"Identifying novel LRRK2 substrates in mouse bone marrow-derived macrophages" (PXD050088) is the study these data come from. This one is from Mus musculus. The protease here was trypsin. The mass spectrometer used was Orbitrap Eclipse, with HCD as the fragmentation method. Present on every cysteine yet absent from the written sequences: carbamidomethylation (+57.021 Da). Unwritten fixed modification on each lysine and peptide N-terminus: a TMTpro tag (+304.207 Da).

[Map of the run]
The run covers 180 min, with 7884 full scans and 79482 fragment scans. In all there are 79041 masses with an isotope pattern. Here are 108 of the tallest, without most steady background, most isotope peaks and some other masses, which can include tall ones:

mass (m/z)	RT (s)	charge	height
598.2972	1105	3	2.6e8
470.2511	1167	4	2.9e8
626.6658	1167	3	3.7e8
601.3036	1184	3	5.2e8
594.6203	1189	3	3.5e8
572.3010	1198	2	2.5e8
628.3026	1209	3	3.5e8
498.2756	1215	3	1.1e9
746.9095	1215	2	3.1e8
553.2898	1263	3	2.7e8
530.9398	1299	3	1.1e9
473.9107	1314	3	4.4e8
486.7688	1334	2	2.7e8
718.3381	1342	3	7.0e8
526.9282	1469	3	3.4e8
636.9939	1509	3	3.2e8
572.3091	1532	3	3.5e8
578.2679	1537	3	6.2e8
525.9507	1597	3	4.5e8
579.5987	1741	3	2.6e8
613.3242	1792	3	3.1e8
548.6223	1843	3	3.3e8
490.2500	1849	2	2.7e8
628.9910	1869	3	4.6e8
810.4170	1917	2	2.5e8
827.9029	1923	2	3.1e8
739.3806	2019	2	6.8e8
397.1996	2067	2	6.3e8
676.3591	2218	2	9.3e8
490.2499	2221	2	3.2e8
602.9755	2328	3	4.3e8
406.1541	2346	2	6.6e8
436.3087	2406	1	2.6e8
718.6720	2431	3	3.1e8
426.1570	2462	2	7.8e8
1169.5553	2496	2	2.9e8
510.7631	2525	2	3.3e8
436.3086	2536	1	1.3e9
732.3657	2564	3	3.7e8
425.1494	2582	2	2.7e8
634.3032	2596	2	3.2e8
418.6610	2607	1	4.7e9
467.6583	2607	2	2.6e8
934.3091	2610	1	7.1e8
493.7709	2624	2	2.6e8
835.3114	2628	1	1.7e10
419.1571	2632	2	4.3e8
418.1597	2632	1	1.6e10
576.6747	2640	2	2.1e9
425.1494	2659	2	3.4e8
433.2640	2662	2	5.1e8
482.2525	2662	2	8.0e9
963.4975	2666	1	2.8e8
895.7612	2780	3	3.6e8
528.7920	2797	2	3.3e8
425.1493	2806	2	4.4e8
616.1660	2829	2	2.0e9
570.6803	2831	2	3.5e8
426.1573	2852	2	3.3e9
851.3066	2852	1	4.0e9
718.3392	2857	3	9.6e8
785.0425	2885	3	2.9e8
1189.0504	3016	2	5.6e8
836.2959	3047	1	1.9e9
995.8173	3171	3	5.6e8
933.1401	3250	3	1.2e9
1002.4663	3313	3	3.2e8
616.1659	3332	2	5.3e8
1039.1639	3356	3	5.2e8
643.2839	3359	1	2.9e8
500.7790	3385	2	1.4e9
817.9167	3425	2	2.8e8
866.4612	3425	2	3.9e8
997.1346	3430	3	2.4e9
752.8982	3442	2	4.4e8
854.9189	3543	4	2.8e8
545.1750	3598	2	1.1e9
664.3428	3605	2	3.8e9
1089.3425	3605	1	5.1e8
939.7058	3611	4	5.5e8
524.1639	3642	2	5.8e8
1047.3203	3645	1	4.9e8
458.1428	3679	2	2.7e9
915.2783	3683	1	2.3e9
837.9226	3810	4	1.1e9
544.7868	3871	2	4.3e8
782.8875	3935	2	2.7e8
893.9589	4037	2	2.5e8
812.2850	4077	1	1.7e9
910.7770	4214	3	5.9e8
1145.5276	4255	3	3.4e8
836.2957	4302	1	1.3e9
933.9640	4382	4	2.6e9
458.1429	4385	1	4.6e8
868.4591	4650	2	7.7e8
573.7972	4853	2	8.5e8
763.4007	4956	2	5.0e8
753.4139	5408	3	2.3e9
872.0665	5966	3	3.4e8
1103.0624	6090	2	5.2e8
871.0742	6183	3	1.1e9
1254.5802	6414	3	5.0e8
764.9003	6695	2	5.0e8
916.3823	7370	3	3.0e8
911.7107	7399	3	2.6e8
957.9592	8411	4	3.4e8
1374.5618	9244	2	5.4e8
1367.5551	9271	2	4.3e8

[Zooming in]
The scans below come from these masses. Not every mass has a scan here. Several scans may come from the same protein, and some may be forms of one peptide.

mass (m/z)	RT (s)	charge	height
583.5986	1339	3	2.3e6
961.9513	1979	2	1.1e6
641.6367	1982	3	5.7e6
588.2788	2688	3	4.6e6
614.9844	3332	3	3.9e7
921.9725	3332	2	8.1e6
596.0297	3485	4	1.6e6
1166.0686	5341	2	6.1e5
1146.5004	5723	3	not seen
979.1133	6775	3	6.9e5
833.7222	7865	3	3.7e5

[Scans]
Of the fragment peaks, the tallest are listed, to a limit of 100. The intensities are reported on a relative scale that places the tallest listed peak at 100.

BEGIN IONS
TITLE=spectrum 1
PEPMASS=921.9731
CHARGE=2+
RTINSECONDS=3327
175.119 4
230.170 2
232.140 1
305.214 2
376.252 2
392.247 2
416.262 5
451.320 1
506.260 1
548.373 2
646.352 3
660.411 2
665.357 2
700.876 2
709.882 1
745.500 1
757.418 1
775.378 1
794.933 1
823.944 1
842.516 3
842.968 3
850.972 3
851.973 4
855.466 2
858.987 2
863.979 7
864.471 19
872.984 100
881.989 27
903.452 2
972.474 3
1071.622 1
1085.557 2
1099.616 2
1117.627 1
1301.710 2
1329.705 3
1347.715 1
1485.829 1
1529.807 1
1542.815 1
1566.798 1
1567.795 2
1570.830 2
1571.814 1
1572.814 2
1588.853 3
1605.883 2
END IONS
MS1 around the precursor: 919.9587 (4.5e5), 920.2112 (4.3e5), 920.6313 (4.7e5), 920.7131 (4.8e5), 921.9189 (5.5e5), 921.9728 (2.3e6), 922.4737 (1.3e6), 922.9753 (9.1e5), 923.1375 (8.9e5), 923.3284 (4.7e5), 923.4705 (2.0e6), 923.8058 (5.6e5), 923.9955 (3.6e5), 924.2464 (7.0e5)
Fragment assignments: 175.119 = y1+; 232.140 = y2+; 416.262 = y4+; 646.352 = y6+; 903.452 = y8+; 376.252 = b1+; 660.411 = b3+; 972.474 = y9-H3PO4+; 1085.557 = y10-H3PO4+; 842.516 = b5-H3PO4+; 1099.616 = b7-H3PO4+; 1329.705 = b9-H3PO4+; 665.357 = b9-H3PO4++; 700.876 = b10-H3PO4++; 757.418 = b11-H3PO4++; 872.984 = prec-H3PO4++; 305.214 = intact tag
Plausible peptides:
- AQRLS[Phospho]QETEALGR (99%)

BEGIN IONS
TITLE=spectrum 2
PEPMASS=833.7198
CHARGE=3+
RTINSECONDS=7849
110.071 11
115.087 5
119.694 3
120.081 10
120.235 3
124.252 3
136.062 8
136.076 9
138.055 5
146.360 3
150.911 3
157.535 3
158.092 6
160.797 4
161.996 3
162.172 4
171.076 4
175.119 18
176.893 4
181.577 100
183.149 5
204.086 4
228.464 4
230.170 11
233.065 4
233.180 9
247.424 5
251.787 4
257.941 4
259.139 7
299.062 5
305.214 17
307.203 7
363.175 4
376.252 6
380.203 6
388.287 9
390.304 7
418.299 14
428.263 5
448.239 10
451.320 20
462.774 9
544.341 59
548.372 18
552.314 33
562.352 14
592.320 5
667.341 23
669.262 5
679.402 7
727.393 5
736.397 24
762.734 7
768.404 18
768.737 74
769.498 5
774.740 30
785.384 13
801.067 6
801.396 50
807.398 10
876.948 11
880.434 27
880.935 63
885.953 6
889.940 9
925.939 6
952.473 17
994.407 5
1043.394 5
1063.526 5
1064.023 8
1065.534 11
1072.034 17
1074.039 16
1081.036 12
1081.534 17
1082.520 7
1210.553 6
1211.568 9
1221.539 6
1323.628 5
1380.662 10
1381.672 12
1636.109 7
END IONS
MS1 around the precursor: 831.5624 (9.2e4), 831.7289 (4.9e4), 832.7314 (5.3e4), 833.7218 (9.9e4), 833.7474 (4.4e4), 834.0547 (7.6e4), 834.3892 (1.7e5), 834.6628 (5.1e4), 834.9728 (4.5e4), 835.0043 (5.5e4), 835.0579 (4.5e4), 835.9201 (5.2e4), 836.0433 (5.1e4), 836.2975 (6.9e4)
Fragment assignments: 175.119 = y1+; 552.314 = y4+; 667.341 = y5+; 952.473 = y8+; 1210.553 = y10+; 1380.662 = y12+; 418.299 = b1+; 448.239 = b5++; 158.092 = y1-NH3+; 259.139 = y2-NH3+; 880.434 = y16-H3PO4++; 544.341 = b3-H3PO4+; 390.304 = a1+; 801.067 = prec-H3PO4+++; 136.076 = imm(Y); 305.214 = intact tag; 1381.672 = y12+ iso1
Plausible peptides:
- LGS[Phospho]PRGS[Phospho]GLEEGLDDYLTR (99%)

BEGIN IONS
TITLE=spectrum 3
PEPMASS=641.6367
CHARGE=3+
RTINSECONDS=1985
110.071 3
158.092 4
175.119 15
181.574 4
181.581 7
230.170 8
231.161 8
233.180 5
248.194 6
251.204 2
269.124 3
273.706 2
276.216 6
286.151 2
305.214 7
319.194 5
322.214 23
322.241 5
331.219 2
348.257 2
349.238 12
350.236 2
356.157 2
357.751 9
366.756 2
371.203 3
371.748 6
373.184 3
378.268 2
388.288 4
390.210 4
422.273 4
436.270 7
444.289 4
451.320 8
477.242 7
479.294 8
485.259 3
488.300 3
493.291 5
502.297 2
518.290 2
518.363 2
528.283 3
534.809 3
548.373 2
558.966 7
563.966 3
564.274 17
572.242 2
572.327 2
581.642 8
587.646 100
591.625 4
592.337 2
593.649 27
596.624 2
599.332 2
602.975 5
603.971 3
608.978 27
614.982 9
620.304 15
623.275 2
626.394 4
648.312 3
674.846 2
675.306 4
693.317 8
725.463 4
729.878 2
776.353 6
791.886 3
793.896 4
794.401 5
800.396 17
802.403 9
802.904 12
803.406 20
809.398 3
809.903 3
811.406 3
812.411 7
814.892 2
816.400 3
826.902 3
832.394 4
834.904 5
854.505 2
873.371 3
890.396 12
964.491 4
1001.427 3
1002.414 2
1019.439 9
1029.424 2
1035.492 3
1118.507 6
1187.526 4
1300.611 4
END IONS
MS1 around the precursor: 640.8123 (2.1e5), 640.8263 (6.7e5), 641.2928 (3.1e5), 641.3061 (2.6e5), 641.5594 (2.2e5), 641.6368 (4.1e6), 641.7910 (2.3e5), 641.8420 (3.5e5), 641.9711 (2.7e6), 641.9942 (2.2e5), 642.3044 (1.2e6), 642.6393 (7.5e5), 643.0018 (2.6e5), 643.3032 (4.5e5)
Fragment assignments: 175.119 = y1+; 390.210 = y3+; 477.242 = y4+; 564.274 = y5+; 693.317 = y6+; 231.161 = b1++; 371.203 = b3++; 485.259 = b5++; 158.092 = y1-NH3+; 286.151 = y2-NH3+; 373.184 = y3-NH3+; 675.306 = y6-H2O+; 776.353 = y7-CH4SO+; 890.396 = y8-CH4SO+; 1019.439 = y9-CH4SO+; 1118.507 = y10-CH4SO+; 322.214 = b3-H3PO4++; 371.748 = b4-H3PO4++; 436.270 = b5-H3PO4++; 493.291 = b6-H3PO4++; 674.846 = b9-H3PO4++; 608.978 = prec-H3PO4+++; 620.304 = prec-CH4SO+++; 305.214 = intact tag
Plausible peptides:
- RLS[Phospho]VENM[Oxidation]ESSSQR (99%)

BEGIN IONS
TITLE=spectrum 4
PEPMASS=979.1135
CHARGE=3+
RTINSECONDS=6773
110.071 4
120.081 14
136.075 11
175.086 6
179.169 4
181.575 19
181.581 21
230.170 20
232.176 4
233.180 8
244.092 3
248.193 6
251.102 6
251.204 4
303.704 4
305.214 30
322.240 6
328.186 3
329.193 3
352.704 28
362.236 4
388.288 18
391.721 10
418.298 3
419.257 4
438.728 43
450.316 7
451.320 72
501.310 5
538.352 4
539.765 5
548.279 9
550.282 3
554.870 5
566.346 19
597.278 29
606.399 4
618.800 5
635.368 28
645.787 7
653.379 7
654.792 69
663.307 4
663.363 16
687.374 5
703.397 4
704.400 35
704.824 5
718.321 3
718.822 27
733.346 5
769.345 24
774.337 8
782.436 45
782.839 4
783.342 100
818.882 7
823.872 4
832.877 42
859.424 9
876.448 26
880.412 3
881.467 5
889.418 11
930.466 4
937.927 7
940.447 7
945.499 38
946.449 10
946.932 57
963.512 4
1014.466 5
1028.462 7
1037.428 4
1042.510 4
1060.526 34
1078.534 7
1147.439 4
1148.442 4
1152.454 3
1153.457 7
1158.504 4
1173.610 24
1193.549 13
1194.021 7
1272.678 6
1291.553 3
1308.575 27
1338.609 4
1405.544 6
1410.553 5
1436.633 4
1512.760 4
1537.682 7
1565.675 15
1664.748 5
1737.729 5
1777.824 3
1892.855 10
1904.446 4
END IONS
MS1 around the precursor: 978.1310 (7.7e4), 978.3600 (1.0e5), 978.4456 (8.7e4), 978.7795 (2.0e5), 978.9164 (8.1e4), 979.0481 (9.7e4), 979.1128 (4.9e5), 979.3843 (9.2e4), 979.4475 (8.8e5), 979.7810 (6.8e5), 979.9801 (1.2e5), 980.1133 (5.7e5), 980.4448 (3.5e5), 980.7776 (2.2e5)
Fragment assignments: 1158.504 = y10+; 418.298 = b1+; 1308.575 = b9+; 1664.748 = b12+; 1777.824 = b13+; 1892.855 = b14+; 946.449 = prec-H3PO4+++; 120.081 = imm(F); 305.214 = intact tag
Plausible peptides:
- LGDS[Phospho]GEAFFVQELDSDEEDVPPR (45%)

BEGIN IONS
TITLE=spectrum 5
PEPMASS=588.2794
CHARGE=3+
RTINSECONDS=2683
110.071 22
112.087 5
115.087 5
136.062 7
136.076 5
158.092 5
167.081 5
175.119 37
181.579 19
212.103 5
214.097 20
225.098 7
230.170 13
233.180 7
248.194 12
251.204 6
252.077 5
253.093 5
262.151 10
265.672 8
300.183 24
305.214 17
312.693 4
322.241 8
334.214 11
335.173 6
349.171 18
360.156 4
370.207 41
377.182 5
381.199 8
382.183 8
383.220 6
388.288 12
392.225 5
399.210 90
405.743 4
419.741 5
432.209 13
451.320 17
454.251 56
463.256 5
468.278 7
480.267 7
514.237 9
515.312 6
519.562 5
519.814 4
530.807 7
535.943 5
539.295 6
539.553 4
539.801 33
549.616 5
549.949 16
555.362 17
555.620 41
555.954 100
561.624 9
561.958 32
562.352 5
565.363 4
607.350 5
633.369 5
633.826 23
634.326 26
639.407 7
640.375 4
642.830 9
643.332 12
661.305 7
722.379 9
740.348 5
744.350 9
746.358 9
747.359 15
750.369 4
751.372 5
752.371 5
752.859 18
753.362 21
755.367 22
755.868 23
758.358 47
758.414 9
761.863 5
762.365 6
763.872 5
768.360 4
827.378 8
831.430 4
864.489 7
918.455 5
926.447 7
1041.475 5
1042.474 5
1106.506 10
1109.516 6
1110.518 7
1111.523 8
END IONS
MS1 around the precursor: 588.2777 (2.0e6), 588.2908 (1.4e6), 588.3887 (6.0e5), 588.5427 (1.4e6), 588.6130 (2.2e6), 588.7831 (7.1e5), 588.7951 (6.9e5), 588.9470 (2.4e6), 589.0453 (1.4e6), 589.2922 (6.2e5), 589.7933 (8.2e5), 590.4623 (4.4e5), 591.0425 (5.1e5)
Fragment assignments: 175.119 = y1+; 262.151 = y2+; 399.210 = y3+; 514.237 = y4+; 661.305 = y5+; 758.358 = y6+; 468.278 = b1+; 312.693 = b2++; 370.207 = b3++; 419.741 = b4++; 158.092 = y1-NH3+; 381.199 = y3-H2O+; 382.183 = y3-NH3+; 740.348 = y6-H2O+; 827.378 = y7-H3PO4+; 926.447 = y8-H3PO4+; 1041.475 = y9-H3PO4+; 607.350 = b2-NH3+; 722.379 = b3-NH3+; 454.251 = b5-H3PO4++; 633.826 = b8-H3PO4++; 555.620 = prec-H3PO4+++; 360.156 = PFD internal; 110.071 = imm(H); 112.087 = imm(R-NH3); 136.076 = imm(Y); 305.214 = intact tag; 634.326 = b8-H3PO4++ iso1; 1042.474 = y9-H3PO4+ iso1
Plausible peptides:
- YRDVS[Phospho]PFDHSR (99%)

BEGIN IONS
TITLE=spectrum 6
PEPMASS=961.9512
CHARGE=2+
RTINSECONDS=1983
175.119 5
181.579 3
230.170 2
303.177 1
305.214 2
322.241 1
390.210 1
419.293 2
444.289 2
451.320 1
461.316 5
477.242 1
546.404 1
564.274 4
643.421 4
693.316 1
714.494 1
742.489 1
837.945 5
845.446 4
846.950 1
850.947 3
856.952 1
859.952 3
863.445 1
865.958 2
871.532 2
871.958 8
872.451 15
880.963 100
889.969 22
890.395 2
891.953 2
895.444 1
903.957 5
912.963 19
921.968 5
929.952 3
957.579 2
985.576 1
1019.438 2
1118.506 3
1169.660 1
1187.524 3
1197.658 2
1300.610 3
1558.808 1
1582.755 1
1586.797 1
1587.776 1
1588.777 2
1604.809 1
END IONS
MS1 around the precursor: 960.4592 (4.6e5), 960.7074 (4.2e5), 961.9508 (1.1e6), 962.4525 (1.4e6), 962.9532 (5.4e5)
The same neutral mass as scan 3, in a different charge state and at about the same time. The peaks in common include that scan's y1+, y3+, y4+, y5+ and y6+.
Fragment assignments: 175.119 = y1+; 303.177 = y2+; 390.210 = y3+; 477.242 = y4+; 564.274 = y5+; 693.316 = y6+; 461.316 = b1+; 890.395 = y8-CH4SO+; 1019.438 = y9-CH4SO+; 1118.506 = y10-CH4SO+; 643.421 = b3-H3PO4+; 742.489 = b4-H3PO4+; 871.532 = b5-H3PO4+; 985.576 = b6-H3PO4+; 546.404 = a2+; 912.963 = prec-H3PO4++; 929.952 = prec-CH4SO++; 305.214 = intact tag
Plausible peptides:
- RLS[Phospho]VENM[Oxidation]ESSSQR (99%)

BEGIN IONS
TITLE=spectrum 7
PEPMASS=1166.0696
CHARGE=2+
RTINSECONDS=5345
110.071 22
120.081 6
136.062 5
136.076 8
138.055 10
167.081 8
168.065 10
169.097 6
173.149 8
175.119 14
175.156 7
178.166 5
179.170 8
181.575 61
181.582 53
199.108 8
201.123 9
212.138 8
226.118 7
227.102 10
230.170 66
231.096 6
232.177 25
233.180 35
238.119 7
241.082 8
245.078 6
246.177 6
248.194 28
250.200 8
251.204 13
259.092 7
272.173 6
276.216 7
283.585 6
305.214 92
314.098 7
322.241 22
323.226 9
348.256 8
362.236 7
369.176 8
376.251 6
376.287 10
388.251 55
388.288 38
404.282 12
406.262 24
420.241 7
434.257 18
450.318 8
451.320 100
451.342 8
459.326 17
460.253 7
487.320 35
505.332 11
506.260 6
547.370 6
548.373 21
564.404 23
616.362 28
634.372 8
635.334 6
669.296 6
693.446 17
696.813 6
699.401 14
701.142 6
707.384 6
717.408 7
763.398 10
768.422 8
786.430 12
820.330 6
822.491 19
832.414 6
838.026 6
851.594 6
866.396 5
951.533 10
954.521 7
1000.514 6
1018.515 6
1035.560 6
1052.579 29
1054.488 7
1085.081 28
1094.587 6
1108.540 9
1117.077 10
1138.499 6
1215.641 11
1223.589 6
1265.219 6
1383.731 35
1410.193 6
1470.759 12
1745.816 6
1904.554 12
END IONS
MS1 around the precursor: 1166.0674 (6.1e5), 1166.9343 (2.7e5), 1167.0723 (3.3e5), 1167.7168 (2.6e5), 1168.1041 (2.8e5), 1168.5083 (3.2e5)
Fragment assignments: 451.320 = y1+; 564.404 = y2+; 693.446 = y3+; 822.491 = y4+; 951.533 = y5+; 1052.579 = y6+; 1215.641 = y7+; 1383.731 = y9+; 1470.759 = y10+; 1035.560 = y6-NH3+; 635.334 = y8-NH3++; 487.320 = b2-H3PO4+; 616.362 = b3-H3PO4+; 763.398 = b4-H3PO4+; 1018.515 = b7-H3PO4+; 1117.077 = prec-H3PO4++; 136.076 = imm(Y); 305.214 = intact tag
Plausible peptides:
- T[Phospho]VEM[Oxidation]SPAYTEEELK (50%)
- TVEM[Oxidation]S[Phospho]PAYTEEELK (50%)

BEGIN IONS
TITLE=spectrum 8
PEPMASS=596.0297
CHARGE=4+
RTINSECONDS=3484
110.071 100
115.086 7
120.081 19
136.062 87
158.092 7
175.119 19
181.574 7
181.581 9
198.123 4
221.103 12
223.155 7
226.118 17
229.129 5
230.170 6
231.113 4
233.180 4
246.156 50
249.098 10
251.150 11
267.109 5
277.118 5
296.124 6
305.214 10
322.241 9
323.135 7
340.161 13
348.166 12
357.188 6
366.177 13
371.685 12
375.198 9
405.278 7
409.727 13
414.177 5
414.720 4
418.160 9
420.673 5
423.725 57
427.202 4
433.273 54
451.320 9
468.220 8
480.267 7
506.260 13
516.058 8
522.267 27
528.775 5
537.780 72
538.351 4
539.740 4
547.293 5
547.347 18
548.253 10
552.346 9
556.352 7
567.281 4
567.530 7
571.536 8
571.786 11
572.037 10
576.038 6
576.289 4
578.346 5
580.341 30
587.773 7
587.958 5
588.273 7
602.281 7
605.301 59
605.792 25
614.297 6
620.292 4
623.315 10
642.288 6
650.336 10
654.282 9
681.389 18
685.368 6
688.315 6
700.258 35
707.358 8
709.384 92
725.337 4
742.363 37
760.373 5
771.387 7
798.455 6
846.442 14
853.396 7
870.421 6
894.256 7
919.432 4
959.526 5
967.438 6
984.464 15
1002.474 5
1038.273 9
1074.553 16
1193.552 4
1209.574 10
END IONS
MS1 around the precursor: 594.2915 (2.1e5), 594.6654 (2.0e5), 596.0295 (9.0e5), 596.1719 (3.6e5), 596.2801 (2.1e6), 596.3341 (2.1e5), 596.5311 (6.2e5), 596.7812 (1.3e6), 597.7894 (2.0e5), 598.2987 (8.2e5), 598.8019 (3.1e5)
Fragment assignments: 175.119 = y1+; 246.156 = y2+; 375.198 = y3+; 522.267 = y4+; 420.673 = y6++; 654.282 = y10++; 433.273 = b1+; 580.341 = b2+; 709.384 = b3+; 846.442 = b4+; 423.725 = b4++; 959.526 = b5+; 480.267 = b5++; 1074.553 = b6+; 537.780 = b6++; 650.336 = b8++; 707.358 = b9++; 771.387 = b10++; 158.092 = y1-NH3+; 229.129 = y2-NH3+; 357.188 = y3-H2O+; 605.301 = y5-H3PO4+; 742.363 = y6-H3PO4+; 371.685 = y6-H3PO4++; 870.421 = y7-H3PO4+; 984.464 = y8-H3PO4+; 1209.574 = y10-H3PO4+; 414.720 = b4-H2O++; 528.775 = b6-H2O++; 405.278 = a1+; 552.346 = a2+; 681.389 = a3+; 571.536 = prec-H3PO4++++; 198.123 = PQ-CO internal; 223.155 = HL-CO internal; 226.118 = PQ internal; 249.098 = EH-H2O internal; 251.150 = HL internal; 267.109 = EH internal; 277.118 = FE internal; 340.161 = PQN internal; 366.177 = HLD internal; 414.177 = FEH internal; 468.220 = PQNQ internal; 110.071 = imm(H); 120.081 = imm(F); 305.214 = intact tag; 571.786 = prec-H3PO4++++ iso1; 572.037 = prec-H3PO4++++ iso2
Plausible peptides:
- QFEHLDPQNQHT[Phospho]FEAR (99%)

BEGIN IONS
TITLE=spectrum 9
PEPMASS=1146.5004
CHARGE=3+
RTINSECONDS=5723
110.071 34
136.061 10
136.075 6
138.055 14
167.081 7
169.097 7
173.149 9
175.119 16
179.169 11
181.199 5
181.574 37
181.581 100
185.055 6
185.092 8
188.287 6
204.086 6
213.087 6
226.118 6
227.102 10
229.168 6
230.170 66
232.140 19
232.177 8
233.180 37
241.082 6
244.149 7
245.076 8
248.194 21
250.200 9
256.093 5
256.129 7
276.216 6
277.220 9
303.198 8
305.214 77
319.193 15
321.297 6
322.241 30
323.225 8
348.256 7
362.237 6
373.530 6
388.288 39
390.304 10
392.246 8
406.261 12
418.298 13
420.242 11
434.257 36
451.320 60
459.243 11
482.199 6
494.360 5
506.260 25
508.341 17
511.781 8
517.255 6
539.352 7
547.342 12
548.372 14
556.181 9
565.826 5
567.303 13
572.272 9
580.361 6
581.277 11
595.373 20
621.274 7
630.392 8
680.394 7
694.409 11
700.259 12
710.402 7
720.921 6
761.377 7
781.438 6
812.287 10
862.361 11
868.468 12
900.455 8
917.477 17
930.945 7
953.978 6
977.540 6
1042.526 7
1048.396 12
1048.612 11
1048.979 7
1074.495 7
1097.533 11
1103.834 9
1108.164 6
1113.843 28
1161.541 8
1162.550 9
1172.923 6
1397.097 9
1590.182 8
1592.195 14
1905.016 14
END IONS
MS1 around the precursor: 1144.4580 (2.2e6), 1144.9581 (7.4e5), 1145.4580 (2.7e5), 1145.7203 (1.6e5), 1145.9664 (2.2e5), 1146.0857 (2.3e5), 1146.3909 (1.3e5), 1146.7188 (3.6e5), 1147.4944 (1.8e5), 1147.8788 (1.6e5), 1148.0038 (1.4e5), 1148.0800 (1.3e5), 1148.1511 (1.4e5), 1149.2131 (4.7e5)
Fragment assignments: 175.119 = y1+; 232.140 = y2+; 917.477 = y8+; 459.243 = y8++; 1161.541 = y10+; 581.277 = y10++; 862.361 = y15++; 434.257 = b1+; 547.342 = b2+; 694.409 = b3+; 781.438 = b4+; 900.455 = y8-NH3+; 572.272 = y10-H2O++; 1397.097 = y24-H3PO4++; 406.261 = a1+; 1113.843 = prec-H3PO4+++; 110.071 = imm(H); 305.214 = intact tag; 1162.550 = y10+ iso1
Plausible peptides:
- ELFSS[Phospho]HQWVSEETCGDEDSLAREEGR (45%)
- ELFSSHQWVS[Phospho]EETCGDEDSLAREEGR (35%)

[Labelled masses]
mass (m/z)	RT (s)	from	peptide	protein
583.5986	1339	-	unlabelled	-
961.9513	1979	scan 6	RLS[Phospho]VENM[Oxidation]ESSSQR	Rlim
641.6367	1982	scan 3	RLS[Phospho]VENM[Oxidation]ESSSQR	Rlim
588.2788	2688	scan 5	YRDVS[Phospho]PFDHSR	Ptpn1
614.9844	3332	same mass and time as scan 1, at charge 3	AQRLS[Phospho]QETEALGR	Nucb1
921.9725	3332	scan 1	AQRLS[Phospho]QETEALGR	Nucb1
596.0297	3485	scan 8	QFEHLDPQNQHT[Phospho]FEAR	Nucb1
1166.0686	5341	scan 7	T[Phospho]VEM[Oxidation]SPAYTEEELK (site uncertain)	Nucb1
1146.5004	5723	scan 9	ELFSS[Phospho]HQWVSEETCGDEDSLAREEGR (site uncertain)	Ptpn1
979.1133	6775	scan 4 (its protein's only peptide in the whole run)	LGDS[Phospho]GEAFFVQELDSDEEDVPPR (only a guess)	Lpin3, if the peptide is right (rests on one peptide)
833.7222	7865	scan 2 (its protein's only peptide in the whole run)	LGS[Phospho]PRGS[Phospho]GLEEGLDDYLTR	Cep120 (rests on one peptide)

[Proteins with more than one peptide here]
- Scans 1, 7 and 8: 3 peptides of Nucleobindin-1 (Nucb1, Q02819). These scans cover residues 136-151, 334-347 and 364-376 of its 459 residues.
- Scans 5 and 9: 2 peptides of Tyrosine-protein phosphatase non-receptor type 1 (Ptpn1, P35821). These scans cover residues 46-56 and 326-351 of its 432 residues.